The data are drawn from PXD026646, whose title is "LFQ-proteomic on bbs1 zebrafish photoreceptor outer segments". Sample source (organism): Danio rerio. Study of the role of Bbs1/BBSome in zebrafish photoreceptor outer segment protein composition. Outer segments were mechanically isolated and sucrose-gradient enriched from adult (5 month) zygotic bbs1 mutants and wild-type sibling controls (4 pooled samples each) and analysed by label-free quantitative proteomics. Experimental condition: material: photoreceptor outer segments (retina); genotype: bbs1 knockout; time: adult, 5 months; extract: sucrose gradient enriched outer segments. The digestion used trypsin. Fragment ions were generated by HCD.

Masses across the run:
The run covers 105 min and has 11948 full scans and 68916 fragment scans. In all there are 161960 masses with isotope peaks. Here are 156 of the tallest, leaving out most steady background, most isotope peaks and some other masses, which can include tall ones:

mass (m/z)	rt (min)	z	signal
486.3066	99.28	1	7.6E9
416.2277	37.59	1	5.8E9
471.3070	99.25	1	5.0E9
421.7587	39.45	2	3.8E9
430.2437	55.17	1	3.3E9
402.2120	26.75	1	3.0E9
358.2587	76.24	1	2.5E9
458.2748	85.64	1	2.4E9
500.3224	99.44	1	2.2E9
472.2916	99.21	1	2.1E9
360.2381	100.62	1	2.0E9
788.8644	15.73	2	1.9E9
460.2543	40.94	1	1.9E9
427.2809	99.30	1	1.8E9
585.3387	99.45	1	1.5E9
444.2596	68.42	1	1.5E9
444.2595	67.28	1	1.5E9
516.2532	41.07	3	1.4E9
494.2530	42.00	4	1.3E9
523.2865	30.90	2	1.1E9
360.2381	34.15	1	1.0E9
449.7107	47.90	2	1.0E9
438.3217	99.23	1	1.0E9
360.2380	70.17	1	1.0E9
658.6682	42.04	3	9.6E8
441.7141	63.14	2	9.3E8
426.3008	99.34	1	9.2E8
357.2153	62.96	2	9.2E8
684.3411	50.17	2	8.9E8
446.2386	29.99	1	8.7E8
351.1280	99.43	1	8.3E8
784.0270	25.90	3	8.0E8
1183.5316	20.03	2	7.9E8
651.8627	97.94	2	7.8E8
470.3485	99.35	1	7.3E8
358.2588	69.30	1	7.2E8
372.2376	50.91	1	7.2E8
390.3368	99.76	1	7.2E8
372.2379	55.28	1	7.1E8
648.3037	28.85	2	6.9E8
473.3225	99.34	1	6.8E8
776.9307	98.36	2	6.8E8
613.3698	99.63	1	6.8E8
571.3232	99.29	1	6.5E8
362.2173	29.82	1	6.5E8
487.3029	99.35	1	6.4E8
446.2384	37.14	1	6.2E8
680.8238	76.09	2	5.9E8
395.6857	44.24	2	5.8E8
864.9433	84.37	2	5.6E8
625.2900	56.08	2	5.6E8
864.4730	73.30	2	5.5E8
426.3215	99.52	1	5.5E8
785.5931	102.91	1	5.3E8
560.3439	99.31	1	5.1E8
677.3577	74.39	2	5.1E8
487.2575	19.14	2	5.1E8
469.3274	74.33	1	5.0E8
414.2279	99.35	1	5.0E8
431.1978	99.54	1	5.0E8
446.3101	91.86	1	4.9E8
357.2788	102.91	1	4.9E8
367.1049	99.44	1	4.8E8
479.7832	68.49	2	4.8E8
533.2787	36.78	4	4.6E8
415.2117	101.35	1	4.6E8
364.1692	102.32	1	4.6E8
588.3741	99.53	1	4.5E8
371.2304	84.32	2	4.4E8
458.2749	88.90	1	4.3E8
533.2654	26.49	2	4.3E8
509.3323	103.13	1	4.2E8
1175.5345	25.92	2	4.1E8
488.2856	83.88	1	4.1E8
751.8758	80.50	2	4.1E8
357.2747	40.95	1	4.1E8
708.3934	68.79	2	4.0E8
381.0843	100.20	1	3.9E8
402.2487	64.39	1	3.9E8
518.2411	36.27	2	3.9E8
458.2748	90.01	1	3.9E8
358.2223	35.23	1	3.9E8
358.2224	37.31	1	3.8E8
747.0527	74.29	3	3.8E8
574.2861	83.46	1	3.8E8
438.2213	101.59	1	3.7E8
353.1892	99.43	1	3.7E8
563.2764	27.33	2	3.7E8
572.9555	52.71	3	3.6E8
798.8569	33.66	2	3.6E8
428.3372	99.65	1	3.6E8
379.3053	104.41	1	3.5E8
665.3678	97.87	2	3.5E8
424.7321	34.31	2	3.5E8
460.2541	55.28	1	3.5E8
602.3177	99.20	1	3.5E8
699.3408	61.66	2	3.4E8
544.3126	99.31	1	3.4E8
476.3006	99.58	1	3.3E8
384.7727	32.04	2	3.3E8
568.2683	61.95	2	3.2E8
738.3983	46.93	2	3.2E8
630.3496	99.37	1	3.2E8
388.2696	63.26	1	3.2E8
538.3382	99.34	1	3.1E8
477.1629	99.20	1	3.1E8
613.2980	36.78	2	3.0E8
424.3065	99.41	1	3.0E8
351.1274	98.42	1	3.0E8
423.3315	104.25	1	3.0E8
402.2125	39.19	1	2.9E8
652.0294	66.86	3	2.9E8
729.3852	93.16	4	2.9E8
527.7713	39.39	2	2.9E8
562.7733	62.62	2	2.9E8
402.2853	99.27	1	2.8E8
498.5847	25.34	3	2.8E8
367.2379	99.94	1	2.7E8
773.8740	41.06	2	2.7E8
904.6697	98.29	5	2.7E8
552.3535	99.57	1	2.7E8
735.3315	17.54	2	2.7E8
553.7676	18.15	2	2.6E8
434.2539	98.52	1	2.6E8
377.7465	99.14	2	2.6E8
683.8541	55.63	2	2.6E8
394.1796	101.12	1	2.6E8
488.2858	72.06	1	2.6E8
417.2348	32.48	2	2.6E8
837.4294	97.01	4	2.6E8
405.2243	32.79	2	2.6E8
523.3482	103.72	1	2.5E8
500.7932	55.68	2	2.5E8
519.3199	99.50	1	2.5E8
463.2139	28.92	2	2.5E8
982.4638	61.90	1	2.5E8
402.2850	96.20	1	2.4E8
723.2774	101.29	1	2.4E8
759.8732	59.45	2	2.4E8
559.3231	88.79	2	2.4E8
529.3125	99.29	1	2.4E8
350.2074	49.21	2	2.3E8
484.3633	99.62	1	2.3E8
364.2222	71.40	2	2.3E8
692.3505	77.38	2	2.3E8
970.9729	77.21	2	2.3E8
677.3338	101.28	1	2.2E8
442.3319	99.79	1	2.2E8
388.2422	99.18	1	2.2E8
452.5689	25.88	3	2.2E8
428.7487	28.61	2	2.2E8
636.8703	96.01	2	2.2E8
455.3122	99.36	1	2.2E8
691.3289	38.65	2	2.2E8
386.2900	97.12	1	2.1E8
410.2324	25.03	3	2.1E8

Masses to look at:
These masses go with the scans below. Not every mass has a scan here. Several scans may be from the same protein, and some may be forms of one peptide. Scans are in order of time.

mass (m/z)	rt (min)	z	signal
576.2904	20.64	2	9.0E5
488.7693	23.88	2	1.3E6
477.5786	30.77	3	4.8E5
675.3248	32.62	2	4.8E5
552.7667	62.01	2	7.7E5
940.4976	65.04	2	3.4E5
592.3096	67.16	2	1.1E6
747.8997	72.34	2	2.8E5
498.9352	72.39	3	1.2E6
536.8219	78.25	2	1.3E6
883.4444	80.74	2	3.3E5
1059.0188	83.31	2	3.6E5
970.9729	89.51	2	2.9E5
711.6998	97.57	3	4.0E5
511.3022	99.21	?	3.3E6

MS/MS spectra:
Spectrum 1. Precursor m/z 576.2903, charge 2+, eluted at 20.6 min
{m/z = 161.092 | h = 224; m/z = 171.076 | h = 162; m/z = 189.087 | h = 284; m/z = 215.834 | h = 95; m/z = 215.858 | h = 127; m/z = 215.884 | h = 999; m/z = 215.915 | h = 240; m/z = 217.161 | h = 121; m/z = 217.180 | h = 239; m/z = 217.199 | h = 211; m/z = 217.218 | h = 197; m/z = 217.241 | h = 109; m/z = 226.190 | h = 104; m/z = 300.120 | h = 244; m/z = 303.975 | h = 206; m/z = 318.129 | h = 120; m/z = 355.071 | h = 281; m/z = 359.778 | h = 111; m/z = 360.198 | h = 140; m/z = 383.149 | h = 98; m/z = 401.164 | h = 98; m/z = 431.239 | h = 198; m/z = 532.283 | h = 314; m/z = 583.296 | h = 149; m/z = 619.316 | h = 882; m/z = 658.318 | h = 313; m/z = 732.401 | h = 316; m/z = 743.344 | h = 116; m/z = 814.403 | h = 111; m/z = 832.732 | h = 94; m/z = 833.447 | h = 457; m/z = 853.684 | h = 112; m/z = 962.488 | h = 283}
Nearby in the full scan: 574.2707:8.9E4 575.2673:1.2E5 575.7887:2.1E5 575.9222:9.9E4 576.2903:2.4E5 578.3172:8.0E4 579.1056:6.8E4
First choice: TSETLSTAGQR at M+1, 0.99
From: Tumor protein D53 isoform X1 (tpd52l1, A0A8M2B812)
Identified fragments:
| m/z | ion |
|---|---|
| 161.092 | a2 |
| 171.076 | b2-H2O |
| 189.087 | b2 |
| 300.120 | b3-H2O |
| 318.129 | b3 |
| 360.198 | y3 |
| 401.164 | b4-H2O |
| 431.239 | y4 |
| 532.283 | y5 |
| 619.316 | y6 |
| 732.401 | y7 |
| 833.447 | y8 |
| 962.488 | y9 |

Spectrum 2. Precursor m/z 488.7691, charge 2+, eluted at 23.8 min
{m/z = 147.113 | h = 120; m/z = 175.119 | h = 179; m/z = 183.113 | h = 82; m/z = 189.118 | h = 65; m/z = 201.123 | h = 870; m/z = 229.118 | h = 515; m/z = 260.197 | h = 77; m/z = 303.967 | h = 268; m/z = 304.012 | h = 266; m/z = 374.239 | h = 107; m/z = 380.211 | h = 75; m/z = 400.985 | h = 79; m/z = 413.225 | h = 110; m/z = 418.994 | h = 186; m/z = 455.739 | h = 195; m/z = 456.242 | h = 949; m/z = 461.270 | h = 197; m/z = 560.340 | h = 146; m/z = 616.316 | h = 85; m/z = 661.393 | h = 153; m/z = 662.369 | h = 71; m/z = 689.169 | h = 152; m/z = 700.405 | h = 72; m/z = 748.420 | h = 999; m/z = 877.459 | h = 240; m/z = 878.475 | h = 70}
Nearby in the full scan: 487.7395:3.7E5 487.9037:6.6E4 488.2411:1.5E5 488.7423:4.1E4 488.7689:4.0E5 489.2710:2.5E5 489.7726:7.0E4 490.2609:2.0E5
First choice: VESTVSNIK, 0.99
From: Tumor protein D53 isoform X1 (tpd52l1, A0A8M2B812)
Identified fragments:
| m/z | ion |
|---|---|
| 147.113 | y1 |
| 201.123 | a2 |
| 229.118 | b2 |
| 260.197 | y2 |
| 374.239 | y3 |
| 461.270 | y4 |
| 560.340 | y5 |
| 661.393 | y6 |
| 748.420 | y7 |
| 877.459 | y8 |

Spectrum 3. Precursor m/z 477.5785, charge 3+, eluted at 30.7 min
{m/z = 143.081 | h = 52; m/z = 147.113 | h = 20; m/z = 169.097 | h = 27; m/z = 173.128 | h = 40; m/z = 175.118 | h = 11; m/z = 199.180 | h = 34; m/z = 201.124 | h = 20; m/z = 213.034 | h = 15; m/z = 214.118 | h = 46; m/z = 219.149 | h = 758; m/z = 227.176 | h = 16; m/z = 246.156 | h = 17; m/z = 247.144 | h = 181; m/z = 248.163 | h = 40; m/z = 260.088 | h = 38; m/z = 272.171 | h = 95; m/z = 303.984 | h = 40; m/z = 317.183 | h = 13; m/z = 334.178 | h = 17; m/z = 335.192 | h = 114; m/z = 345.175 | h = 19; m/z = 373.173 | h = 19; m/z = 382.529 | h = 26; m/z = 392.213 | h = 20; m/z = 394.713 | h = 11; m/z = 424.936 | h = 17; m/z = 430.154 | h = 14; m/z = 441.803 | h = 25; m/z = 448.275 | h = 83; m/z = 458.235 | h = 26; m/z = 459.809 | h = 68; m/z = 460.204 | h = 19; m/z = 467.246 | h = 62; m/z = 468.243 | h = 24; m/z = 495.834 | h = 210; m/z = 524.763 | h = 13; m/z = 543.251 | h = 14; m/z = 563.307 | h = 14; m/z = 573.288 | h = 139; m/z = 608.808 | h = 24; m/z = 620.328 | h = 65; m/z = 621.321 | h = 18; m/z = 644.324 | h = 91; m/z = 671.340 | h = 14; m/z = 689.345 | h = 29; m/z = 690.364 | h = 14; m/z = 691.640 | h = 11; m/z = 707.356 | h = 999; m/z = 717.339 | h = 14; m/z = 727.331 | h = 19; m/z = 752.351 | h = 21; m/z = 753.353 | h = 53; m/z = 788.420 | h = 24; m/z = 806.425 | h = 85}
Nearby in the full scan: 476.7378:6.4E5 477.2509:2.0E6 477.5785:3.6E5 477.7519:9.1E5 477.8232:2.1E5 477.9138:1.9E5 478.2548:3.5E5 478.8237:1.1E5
First choice: AAAAPDFQETRPR at M+1, 0.90
From: Endophilin-B2b isoform X1 (sh3glb2b, A0A8M9Q303)
Identified fragments:
| m/z | ion |
|---|---|
| 143.081 | b2 |
| 175.118 | y1 |
| 214.118 | b3 |
| 272.171 | y2 |
| 467.246 | y7 2+ |
| 524.763 | y8 2+ |
| 573.288 | y9 2+ |
| 608.808 | y10 2+ |
| 644.324 | y11 2+ |

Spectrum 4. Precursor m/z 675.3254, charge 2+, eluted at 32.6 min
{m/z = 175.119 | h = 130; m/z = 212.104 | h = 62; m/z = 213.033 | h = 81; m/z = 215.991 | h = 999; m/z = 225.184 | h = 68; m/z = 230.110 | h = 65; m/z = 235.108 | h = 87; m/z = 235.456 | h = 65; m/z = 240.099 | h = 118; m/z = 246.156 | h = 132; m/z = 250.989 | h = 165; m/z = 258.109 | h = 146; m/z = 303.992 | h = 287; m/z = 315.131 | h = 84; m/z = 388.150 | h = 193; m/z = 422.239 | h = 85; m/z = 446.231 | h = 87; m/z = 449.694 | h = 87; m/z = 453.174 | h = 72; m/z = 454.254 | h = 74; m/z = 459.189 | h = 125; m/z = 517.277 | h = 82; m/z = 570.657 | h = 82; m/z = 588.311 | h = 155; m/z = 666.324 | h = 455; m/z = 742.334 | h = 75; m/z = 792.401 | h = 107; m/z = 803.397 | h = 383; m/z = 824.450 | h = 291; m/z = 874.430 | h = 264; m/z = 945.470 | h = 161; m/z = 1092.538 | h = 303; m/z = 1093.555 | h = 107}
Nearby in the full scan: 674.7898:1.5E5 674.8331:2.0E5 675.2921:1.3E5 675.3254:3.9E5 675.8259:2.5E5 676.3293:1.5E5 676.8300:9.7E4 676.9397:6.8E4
First choice: QEFAASQAAAEAR, 0.99
From: Mitochondrial import inner membrane translocase subunit tim16 (pam16, Q6PBL0)
Identified fragments:
| m/z | ion |
|---|---|
| 175.119 | y1 |
| 230.110 | a2 |
| 240.099 | b2-H2O |
| 246.156 | y2 |
| 258.109 | b2 |
| 388.150 | b3-NH3 |
| 446.231 | y4 |
| 459.189 | b4-NH3 |
| 517.277 | y5 |
| 588.311 | y6 |
| 666.324 | precursor-H2O 2+ |
| 803.397 | y8 |
| 874.430 | y9 |
| 945.470 | y10 |
| 1092.538 | y11 |

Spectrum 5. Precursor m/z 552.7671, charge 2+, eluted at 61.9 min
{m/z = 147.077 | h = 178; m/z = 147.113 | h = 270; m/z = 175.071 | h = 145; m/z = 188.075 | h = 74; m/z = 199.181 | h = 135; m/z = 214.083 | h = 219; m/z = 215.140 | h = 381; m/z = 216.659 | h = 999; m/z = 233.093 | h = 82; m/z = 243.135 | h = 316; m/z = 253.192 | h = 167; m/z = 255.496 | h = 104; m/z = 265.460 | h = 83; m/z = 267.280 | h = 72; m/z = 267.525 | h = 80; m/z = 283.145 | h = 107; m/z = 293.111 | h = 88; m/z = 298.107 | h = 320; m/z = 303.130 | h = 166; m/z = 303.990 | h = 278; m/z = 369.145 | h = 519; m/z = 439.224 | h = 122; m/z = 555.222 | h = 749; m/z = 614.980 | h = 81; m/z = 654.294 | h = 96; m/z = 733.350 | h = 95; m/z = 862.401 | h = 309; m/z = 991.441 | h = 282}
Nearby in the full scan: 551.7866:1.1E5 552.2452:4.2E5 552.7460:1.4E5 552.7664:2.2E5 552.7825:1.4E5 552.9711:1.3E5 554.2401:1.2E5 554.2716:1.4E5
First choice: IEEFFYEK, 0.99
From: Endophilin-B2b isoform X1 (sh3glb2b, A0A8M9Q303)
Identified fragments:
| m/z | ion |
|---|---|
| 147.113 | y1 |
| 215.140 | a2 |
| 243.135 | b2 |
| 439.224 | y3 |
| 733.350 | y5 |
| 862.401 | y6 |
| 991.441 | y7 |

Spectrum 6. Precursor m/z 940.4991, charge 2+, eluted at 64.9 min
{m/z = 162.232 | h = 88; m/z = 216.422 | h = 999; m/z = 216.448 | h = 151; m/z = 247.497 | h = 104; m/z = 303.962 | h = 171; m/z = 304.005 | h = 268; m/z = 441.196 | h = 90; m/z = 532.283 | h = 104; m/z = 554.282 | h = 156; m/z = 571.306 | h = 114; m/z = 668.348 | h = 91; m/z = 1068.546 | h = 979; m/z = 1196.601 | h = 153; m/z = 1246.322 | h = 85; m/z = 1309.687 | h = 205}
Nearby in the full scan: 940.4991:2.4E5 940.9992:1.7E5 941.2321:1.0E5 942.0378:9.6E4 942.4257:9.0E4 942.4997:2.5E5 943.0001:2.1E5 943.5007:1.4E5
First choice: QTEVLLQPNPIDQTGAR, 0.90
From: Endophilin-B2b isoform X1 (sh3glb2b, A0A8M9Q303)
Identified fragments:
| m/z | ion |
|---|---|
| 441.196 | b4-NH3 |
| 532.283 | y5 |
| 554.282 | b5-NH3 |
| 571.306 | b5 |
| 1068.546 | y10 |
| 1196.601 | y11 |
| 1309.687 | y12 |

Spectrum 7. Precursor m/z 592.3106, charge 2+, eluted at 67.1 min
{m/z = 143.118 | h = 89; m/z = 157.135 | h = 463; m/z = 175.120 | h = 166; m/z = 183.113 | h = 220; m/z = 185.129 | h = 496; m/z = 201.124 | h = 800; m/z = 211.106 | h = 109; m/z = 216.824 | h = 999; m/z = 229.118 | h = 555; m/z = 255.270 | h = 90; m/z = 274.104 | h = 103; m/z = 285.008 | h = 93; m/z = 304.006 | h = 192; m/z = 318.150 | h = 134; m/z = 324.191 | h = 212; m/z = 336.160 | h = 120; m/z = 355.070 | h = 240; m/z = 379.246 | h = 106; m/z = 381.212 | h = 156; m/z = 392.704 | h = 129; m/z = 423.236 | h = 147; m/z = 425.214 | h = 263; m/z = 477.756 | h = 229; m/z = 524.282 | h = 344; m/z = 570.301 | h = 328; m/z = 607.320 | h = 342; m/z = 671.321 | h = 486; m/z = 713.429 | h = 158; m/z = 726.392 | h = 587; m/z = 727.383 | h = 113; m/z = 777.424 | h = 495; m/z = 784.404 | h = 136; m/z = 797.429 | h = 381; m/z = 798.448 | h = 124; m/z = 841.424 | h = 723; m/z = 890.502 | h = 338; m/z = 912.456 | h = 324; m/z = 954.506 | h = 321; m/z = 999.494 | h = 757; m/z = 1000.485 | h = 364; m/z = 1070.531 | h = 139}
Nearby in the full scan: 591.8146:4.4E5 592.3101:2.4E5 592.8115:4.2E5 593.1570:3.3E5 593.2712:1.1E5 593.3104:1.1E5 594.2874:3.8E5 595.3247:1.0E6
First choice: LASDAGVFFTR, 0.99
From: Endophilin-B2b isoform X1 (sh3glb2b, A0A8M9Q303)
Identified fragments:
| m/z | ion |
|---|---|
| 157.135 | a2 |
| 175.120 | y1 |
| 185.129 | b2 |
| 274.104 | int(ASD) |
| 423.236 | y3 |
| 570.301 | y4 |
| 726.392 | y6 |
| 797.429 | y7 |
| 912.456 | y8 |
| 999.494 | y9 |
| 1070.531 | y10 |
Probable second peptide in the scan: EVLGIM(ox)VSYR (2+, m/z 591.81): b2 229.118, y3 425.214, y4 524.282, y5 671.321, y6 784.404, y7 841.424, y8 954.506

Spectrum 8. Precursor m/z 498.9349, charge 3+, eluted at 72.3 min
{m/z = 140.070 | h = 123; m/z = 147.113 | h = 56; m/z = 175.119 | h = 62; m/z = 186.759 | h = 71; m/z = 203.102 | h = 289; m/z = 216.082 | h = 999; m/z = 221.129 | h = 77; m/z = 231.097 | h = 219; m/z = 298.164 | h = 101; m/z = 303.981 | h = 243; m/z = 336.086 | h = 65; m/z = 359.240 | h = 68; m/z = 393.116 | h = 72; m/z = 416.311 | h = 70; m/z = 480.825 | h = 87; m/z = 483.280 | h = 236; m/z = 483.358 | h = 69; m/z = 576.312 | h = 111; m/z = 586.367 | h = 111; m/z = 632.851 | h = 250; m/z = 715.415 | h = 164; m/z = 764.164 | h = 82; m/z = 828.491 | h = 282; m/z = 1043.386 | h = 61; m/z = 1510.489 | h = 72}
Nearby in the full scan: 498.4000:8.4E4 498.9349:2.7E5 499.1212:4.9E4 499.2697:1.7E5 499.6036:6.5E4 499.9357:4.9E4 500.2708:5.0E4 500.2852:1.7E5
First choice: TELDAHLENLIAR, 0.99
From: Endophilin-B2b isoform X1 (sh3glb2b, A0A8M9Q303)
Identified fragments:
| m/z | ion |
|---|---|
| 175.119 | y1 |
| 203.102 | a2 |
| 231.097 | b2 |
| 359.240 | y3 |
| 483.280 | y8 2+ |
| 576.312 | y10 2+ |
| 586.367 | y5 |
| 632.851 | y11 2+ |
| 715.415 | y6 |
| 828.491 | y7 |

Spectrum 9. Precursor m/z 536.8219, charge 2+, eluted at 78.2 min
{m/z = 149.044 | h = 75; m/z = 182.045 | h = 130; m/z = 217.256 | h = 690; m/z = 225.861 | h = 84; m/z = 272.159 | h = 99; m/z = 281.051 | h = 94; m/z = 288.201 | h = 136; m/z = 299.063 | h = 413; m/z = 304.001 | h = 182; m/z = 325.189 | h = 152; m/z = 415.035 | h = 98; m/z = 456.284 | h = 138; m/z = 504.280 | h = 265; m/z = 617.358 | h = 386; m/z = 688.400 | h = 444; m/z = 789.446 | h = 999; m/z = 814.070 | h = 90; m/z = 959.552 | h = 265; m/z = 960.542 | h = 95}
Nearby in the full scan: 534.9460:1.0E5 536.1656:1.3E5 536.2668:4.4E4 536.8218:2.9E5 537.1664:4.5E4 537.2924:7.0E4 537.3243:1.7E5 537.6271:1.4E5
First choice: LGITALSELR, 0.99
From: Tumor protein D53 isoform X1 (tpd52l1, A0A8M2B812)
Identified fragments:
| m/z | ion |
|---|---|
| 272.159 | int(GIT) |
| 288.201 | y2 |
| 456.284 | b5 |
| 504.280 | y4 |
| 617.358 | y5 |
| 688.400 | y6 |
| 789.446 | y7 |
| 959.552 | y9 |

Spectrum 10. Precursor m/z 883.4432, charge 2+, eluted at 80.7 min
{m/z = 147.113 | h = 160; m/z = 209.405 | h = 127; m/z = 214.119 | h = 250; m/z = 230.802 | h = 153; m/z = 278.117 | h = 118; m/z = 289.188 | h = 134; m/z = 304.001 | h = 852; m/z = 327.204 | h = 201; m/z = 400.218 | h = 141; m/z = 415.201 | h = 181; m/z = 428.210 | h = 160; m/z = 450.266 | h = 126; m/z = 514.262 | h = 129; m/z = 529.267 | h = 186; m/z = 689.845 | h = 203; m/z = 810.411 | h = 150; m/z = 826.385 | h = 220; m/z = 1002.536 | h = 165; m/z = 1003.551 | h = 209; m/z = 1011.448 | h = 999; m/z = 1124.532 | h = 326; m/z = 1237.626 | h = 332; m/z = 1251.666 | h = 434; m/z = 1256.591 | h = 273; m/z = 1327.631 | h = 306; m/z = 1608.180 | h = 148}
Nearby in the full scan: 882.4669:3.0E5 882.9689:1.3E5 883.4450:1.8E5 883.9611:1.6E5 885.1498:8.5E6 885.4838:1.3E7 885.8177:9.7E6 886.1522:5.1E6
First choice: ITNAELLGQYMQDAAK, 0.90
From: Endophilin-B2b isoform X1 (sh3glb2b, A0A8M9Q303)
Identified fragments:
| m/z | ion |
|---|---|
| 147.113 | y1 |
| 289.188 | y3 |
| 400.218 | b4 |
| 514.262 | y5-H2O |
| 529.267 | b5 |
| 826.385 | y7 |
| 1011.448 | y9 |
| 1124.532 | y10 |
| 1237.626 | y11 |

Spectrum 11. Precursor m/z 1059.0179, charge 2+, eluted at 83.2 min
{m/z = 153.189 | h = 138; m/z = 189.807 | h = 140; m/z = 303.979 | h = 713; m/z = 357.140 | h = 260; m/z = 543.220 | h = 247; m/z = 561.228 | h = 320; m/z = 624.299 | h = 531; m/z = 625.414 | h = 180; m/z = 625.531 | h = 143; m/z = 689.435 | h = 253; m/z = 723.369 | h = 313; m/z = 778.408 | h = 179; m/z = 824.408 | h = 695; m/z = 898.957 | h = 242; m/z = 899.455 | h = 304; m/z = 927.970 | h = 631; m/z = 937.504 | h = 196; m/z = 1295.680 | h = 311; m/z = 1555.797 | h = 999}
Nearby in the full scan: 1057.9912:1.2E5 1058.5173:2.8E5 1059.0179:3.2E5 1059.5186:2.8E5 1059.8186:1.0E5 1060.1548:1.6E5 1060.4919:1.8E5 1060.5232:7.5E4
First choice: DFGPGSPYGSTLITVGEYQK at M+1, 0.90
From: Endophilin-B2b isoform X1 (sh3glb2b, A0A8M9Q303)
Identified fragments:
| m/z | ion |
|---|---|
| 543.220 | b6-H2O |
| 561.228 | b6 |
| 624.299 | y5 |
| 723.369 | y6 |
| 778.408 | y14 2+ |
| 824.408 | y7 |
| 898.957 | y17 2+ |
| 899.455 | y17 2+ isotope |
| 937.504 | y8 |
| 1295.680 | y12 |
| 1555.797 | y14 |

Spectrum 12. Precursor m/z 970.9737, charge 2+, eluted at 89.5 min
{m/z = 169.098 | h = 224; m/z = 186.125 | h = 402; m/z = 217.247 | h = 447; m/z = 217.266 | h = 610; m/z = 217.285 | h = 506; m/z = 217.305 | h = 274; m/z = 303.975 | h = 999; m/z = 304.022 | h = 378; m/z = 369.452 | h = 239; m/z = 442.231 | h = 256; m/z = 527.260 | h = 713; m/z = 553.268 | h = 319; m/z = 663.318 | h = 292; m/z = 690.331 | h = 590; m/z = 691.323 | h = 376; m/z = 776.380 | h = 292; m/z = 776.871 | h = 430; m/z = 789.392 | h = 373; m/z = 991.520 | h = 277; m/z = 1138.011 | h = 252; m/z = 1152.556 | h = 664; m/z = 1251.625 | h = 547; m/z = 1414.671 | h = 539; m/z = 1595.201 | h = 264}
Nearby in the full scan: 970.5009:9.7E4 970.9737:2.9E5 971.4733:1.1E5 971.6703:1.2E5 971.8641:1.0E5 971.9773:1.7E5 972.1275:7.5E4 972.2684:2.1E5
First choice: (ac)-ALYHYVTQEQLSGFDK, 0.90
From: Ethanolaminephosphotransferase 1 (selenoi, A0A8M1PAB3)
Identified fragments:
| m/z | ion |
|---|---|
| 527.260 | b4 |
| 553.268 | y5 |
| 690.331 | b5 |
| 776.380 | y13 2+ |
| 789.392 | b6 |
| 1152.556 | y10 |
| 1251.625 | y11 |
| 1414.671 | y12 |

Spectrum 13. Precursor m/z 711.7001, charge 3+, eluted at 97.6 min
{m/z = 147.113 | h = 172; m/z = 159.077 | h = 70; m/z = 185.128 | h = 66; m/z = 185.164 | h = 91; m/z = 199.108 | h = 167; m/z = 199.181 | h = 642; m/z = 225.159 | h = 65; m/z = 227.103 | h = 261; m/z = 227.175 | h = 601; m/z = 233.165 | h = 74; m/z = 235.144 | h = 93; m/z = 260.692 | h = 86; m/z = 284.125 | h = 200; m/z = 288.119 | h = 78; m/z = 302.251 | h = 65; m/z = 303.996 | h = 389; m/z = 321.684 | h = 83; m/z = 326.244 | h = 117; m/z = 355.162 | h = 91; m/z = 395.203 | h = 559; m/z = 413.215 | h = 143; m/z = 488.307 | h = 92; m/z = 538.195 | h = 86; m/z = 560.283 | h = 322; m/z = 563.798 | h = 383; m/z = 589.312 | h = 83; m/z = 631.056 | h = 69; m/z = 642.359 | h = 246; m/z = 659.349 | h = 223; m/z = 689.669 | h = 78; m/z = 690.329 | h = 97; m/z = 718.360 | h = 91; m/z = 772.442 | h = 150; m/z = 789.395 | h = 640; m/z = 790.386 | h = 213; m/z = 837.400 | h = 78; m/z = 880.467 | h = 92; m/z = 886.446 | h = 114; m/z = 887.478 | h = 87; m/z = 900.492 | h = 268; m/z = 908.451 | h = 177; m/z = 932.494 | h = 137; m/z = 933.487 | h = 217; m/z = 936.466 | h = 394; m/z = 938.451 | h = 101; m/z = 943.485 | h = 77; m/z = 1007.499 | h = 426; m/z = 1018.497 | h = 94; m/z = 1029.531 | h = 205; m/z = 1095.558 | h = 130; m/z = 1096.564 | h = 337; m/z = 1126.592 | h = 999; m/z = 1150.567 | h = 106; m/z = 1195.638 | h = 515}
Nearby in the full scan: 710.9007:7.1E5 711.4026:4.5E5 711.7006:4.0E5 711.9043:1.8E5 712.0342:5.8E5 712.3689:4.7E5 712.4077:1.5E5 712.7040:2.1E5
First choice: VPGFIQM(ox)FAPEGALVFHEK, 0.95
From: Phosphatidylinositol transfer protein beta isoform (pitpnbl, Q802Z3)
Identified fragments:
| m/z | ion |
|---|---|
| 147.113 | y1 |
| 185.128 | int(AL) |
| 199.108 | int(PE-CO) |
| 227.103 | int(PE) |
| 284.125 | int(PEG) |
| 355.162 | int(APEG) |
| 395.203 | y3-H2O |
| 413.215 | y3 |
| 560.283 | y4 |
| 563.798 | y10 2+ |
| 642.359 | b6 |
| 659.349 | y5 |
| 690.329 | int(PGFIQM(ox)) |
| 772.442 | y6 |
| 789.395 | b7 |
| 900.492 | y8 |
| 936.466 | b8 |
| 1007.499 | b9 |
| 1029.531 | y9 |
| 1126.592 | y10 |
Probable second peptide in the scan: LIVYTIDDLIDK (2+, m/z 710.90): b2 227.175, b3 326.244, y4 488.307, y6 718.360, y8 932.494, b8 933.487, y9 1095.558

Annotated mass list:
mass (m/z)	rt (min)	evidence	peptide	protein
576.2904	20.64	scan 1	TSETLSTAGQR at M+1	tpd52l1
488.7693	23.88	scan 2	VESTVSNIK	tpd52l1
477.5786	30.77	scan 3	AAAAPDFQETRPR at M+1	sh3glb2b
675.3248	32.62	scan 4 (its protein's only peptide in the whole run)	QEFAASQAAAEAR	pam16 (rests on one peptide)
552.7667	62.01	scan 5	IEEFFYEK	sh3glb2b
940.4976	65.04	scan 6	QTEVLLQPNPIDQTGAR	sh3glb2b
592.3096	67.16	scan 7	LASDAGVFFTR	sh3glb2b
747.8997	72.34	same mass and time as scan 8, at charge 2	TELDAHLENLIAR	sh3glb2b
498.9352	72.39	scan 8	TELDAHLENLIAR	sh3glb2b
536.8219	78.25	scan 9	LGITALSELR	tpd52l1
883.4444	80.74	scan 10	ITNAELLGQYMQDAAK	sh3glb2b
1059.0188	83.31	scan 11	DFGPGSPYGSTLITVGEYQK at M+1	sh3glb2b
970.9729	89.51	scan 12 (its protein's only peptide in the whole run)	(ac)-ALYHYVTQEQLSGFDK	selenoi (rests on one peptide)
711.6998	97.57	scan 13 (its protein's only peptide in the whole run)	VPGFIQM(ox)FAPEGALVFHEK	pitpnbl (rests on one peptide)
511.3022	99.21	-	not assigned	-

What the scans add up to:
- Scans 1, 2 and 9: 3 peptides of Tumor protein D53 isoform X1 (tpd52l1, A0A8M2B812). These scans cover residues 93-102, 121-131 and 181-189 of its 229 residues.
- Scans 3, 5, 6, 7, 8, 10 and 11: 7 peptides of Endophilin-B2b isoform X1 (sh3glb2b, A0A8M9Q303). These scans cover residues 8-18, 33-45, 59-83, 92-127 and 190-202 of its 421 residues.